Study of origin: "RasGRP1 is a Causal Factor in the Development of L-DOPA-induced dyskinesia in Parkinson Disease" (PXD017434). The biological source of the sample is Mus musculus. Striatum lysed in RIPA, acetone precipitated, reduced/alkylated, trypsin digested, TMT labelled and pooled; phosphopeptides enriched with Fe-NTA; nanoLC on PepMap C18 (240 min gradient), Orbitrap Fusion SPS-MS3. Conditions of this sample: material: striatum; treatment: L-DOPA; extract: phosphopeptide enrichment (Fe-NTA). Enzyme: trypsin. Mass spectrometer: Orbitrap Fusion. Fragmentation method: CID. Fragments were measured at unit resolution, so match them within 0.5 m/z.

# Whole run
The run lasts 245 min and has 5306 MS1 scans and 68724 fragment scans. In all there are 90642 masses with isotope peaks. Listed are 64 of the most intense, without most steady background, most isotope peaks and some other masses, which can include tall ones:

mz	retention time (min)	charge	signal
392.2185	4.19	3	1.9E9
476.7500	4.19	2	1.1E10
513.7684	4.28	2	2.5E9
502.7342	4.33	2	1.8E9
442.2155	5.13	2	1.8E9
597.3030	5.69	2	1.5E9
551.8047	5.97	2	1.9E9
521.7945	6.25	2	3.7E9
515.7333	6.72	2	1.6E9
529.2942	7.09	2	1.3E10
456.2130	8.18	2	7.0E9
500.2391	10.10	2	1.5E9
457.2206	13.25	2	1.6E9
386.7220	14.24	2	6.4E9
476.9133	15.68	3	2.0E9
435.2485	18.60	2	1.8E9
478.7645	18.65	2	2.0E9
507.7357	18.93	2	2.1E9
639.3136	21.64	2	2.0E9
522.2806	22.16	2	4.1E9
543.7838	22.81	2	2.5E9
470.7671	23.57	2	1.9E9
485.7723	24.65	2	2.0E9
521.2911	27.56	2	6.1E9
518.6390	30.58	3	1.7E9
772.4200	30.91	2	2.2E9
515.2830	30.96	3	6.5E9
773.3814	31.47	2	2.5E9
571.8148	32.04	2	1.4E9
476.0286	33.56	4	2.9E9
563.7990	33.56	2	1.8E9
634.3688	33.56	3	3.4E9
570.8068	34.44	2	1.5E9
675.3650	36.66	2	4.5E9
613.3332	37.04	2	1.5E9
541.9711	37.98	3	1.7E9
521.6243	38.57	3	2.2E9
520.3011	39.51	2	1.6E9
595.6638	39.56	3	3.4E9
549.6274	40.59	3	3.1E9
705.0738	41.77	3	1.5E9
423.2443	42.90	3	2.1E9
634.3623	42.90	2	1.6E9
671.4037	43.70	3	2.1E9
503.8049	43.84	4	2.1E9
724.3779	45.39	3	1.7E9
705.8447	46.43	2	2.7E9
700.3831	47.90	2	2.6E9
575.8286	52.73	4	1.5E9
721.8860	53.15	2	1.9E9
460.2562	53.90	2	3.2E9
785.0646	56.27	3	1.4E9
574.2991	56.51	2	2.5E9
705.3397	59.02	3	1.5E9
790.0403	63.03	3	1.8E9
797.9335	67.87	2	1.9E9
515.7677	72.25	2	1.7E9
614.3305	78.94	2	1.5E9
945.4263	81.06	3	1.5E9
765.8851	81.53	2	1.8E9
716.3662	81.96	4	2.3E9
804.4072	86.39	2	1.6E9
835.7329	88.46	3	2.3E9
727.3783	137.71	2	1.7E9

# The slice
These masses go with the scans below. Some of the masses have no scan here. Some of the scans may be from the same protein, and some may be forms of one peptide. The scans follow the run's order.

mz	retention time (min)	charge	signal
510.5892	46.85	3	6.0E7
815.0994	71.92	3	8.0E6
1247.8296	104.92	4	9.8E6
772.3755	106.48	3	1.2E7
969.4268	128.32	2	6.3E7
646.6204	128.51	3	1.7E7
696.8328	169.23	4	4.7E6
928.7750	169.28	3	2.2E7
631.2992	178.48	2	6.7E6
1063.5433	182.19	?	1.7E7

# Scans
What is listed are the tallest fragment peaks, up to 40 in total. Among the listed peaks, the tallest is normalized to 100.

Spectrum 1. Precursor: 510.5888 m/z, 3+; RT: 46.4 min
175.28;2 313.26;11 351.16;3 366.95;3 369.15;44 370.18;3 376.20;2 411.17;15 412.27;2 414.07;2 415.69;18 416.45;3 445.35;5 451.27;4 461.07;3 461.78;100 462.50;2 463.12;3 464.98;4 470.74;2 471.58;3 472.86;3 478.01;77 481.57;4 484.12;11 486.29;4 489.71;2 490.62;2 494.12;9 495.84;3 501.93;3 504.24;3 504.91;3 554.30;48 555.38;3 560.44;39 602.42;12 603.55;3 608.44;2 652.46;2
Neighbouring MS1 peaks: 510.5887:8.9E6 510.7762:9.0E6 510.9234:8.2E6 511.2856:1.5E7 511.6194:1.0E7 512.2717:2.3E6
Identified fragments: none
Peptide call: unknown

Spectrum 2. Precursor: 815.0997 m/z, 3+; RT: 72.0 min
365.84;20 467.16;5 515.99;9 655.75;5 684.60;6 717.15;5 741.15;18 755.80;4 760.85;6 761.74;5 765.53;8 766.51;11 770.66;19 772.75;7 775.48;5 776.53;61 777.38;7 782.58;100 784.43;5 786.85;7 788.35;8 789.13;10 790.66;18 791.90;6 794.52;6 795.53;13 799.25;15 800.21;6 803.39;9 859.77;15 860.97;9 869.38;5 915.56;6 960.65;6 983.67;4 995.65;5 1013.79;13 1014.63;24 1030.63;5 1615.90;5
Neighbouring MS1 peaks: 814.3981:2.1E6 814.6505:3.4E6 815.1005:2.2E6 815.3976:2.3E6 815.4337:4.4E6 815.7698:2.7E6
Identified fragments:
  365.84 y4 2+
  770.66 b6-H2O
  782.58 parent-H3PO4 3+
  788.35 b6
  859.77 b7
  960.65 b8
  1013.79 y7-H3PO4
  1615.90 b15-H3PO4
Peptide call: (tmt)-SPTSSVATPSSTIST(ph)PTK(tmt)R
Posterior probability: 55%
Other contenders: (tmt)-SPTSSVATPSSTIS(ph)TPTK(tmt)R 10%; (tmt)-SPTSSVATPSS(ph)TISTPTK(tmt)R 5%; (tmt)-SPTSSVATPSSTISTPT(ph)K(tmt)R 5%; other 25%
The doubt is over which residue is modified.
Source protein: Connector enhancer of kinase suppressor of ras 2 (Cnksr2, Q80YA9), if the peptide is right

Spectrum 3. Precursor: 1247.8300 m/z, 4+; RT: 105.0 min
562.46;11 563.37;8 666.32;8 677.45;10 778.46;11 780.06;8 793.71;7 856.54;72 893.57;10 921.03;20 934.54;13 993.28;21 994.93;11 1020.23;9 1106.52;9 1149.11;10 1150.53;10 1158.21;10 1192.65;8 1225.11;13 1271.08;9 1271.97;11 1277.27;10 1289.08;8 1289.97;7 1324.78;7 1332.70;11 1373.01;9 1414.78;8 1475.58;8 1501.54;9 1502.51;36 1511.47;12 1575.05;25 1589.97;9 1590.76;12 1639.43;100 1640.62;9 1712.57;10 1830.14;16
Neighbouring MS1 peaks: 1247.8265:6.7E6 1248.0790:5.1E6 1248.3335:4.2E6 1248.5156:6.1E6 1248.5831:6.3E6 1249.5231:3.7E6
Identified fragments: none
Peptide call: unassigned

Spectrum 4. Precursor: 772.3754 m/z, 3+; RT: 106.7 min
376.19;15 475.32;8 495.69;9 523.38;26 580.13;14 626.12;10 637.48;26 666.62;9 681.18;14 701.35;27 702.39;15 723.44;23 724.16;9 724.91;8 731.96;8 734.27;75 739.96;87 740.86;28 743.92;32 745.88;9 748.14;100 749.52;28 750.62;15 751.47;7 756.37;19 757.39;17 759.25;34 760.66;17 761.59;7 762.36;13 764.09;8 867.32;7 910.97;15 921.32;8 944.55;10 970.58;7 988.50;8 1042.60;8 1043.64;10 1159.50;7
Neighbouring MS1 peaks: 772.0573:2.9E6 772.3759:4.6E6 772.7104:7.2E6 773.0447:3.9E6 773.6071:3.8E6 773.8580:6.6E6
Identified fragments:
  376.19 y1
  475.32 y2
  523.38 b9 2+
  580.13 b10 2+
  637.48 b11 2+
  681.18 b12 2+
  701.35 y4
  702.39 y4 isotope
  724.16 b13 2+ or y12-H3PO4 2+
  739.96 parent-H3PO4 3+
  759.25 b14-H3PO4 2+
  944.55 y7-H3PO4
  988.50 b8
  1042.60 y7
Peptide call: (tmt)-MHGGTGFAGIDSSS(ph)PEVK(tmt)
Posterior probability: 85%
Other contenders: (tmt)-MHGGTGFAGIDSS(ph)SPEVK(tmt) 10%
The doubt is over which residue is modified.
Source protein: Poly(rC)-binding protein 1 (Pcbp1, P60335)

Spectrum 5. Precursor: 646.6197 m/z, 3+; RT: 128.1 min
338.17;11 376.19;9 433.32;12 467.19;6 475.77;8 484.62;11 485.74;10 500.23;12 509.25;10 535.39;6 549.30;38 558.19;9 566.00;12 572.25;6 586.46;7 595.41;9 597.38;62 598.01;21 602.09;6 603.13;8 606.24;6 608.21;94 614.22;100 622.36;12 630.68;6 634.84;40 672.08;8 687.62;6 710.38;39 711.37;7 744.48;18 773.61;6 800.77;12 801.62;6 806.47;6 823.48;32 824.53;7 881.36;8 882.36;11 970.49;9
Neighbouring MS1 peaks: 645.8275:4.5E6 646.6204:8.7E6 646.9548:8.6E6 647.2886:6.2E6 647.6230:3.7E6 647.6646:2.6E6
Identified fragments:
  338.17 y2
  467.19 y3
  475.77 b7-H2O 2+
  484.62 b7 2+
  509.25 b8-H3PO4 2+
  549.30 b8-H2O 2+
  558.19 b8 2+
  566.00 b9-H3PO4 2+
  572.25 b4-H3PO4
  586.46 y9 2+
  595.41 y4
  614.22 parent-H3PO4 3+
  634.84 y10 2+
  687.62 b11-H3PO4 2+
  710.38 y5
  711.37 y5 isotope
  800.77 b12 2+
  806.47 y6-NH3
  823.48 y6
  824.53 y6 isotope
  881.36 b6
  882.36 b13 2+
  970.49 y7
Peptide call: (tmt)-GSES(ph)PNSFLDQEYR
Posterior probability: 75%
Other contenders: (tmt)-GS(ph)ESPNSFLDQEYR 25%
The doubt is over which residue is modified.
Source protein: Connector enhancer of kinase suppressor of ras 2 (Cnksr2, Q80YA9)

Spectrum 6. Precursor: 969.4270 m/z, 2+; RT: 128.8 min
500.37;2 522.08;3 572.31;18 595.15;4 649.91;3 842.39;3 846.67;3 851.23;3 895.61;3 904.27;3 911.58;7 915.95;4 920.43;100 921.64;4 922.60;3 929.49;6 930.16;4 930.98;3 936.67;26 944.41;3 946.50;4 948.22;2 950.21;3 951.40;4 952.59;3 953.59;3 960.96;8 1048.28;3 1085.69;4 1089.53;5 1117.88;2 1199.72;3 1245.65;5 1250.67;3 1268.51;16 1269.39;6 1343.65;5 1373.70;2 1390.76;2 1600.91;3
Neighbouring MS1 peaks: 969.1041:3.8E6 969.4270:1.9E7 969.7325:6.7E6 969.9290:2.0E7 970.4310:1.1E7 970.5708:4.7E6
Identified fragments:
  572.31 b4-H3PO4
  595.15 y4
  920.43 parent-H3PO4 2+
  950.21 b7-H2O
  951.40 b7-NH3
  952.59 b7-NH3 isotope
  1245.65 b10-H3PO4
  1268.51 y10
  1269.39 y10 isotope
  1343.65 b10
  1373.70 b11-H3PO4
Peptide call: (tmt)-GSES(ph)PNSFLDQEYR
Posterior probability: 85%
Other contenders: (tmt)-GS(ph)ESPNSFLDQEYR 5%
The doubt is over which residue is modified.
Source protein: Connector enhancer of kinase suppressor of ras 2 (Cnksr2, Q80YA9)

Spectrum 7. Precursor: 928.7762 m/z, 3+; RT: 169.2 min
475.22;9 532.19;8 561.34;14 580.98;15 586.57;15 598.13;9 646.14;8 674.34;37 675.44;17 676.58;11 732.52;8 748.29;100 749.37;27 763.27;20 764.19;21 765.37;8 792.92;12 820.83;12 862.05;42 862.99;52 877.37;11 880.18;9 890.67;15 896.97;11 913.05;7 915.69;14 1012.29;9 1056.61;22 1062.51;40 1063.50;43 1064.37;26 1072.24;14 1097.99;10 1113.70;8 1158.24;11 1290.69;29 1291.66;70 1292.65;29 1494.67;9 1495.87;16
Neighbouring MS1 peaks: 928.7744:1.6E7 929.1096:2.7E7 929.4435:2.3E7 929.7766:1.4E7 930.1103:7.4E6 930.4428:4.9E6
Identified fragments:
  475.22 y4
  532.19 y5
  561.34 b3
  646.14 b9 2+
  674.34 b4
  675.44 b4 isotope
  748.29 y14 2+
  763.27 y7
  862.05 y16 2+
  877.37 y17-H3PO4 2+
  1062.51 b7
  1063.50 y20-H3PO4 2+
  1290.69 b9
  1494.67 y14
Peptide call: (tmt)-VMTIPYQPMPASS(ph)PVIC(cam)AGGQDR
Posterior probability: 85%
Other contenders: (tmt)-VMTIPYQPMPAS(ph)SPVIC(cam)AGGQDR 10%
The doubt is over which residue is modified.
Source protein: Poly(rC)-binding protein 1 (Pcbp1, P60335)

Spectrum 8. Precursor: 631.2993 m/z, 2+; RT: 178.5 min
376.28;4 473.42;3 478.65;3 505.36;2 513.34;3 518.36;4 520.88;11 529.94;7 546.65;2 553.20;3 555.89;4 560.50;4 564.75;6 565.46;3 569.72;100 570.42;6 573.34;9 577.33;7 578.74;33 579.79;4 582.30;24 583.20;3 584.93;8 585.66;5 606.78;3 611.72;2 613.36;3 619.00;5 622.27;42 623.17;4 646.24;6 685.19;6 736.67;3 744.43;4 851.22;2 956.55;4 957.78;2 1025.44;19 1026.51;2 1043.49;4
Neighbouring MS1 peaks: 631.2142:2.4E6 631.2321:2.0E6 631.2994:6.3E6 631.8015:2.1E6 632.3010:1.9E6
Identified fragments:
  518.36 y5
  577.33 b3
  582.30 parent-H3PO4 2+
  622.27 parent-H2O 2+
  646.24 b4-H3PO4
  685.19 y6
  744.43 b4
  956.55 b6
  1025.44 b7-H2O
  1026.51 b7-H2O isotope
  1043.49 b7
Peptide call: (tmt)-FSIS(ph)PDSLS
Posterior probability: 99%
Other contenders: none close
Source protein: ATP-sensitive inward rectifier potassium channel 11 (Kcnj11, Q61743)

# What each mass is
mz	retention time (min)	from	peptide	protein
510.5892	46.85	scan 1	no label	-
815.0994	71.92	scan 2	(tmt)-SPTSSVATPSSTIST(ph)PTK(tmt)R (uncertain)	Cnksr2, if the peptide is right
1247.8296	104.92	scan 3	no label	-
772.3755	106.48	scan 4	(tmt)-MHGGTGFAGIDSSS(ph)PEVK(tmt) (site uncertain)	Pcbp1
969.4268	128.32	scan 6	(tmt)-GSES(ph)PNSFLDQEYR (site uncertain)	Cnksr2
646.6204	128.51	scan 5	(tmt)-GSES(ph)PNSFLDQEYR (site uncertain)	Cnksr2
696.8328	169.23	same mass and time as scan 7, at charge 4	(tmt)-VMTIPYQPMPASS(ph)PVIC(cam)AGGQDR (site uncertain)	Pcbp1
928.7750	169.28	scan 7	(tmt)-VMTIPYQPMPASS(ph)PVIC(cam)AGGQDR (site uncertain)	Pcbp1
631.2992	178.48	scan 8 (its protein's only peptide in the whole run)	(tmt)-FSIS(ph)PDSLS	Kcnj11 (rests on one peptide)
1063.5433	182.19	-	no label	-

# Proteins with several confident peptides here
- Scans 4 and 7: 2 peptides of Poly(rC)-binding protein 1 (Pcbp1, P60335). These scans cover residues 178-200 and 251-268 of its 356 residues.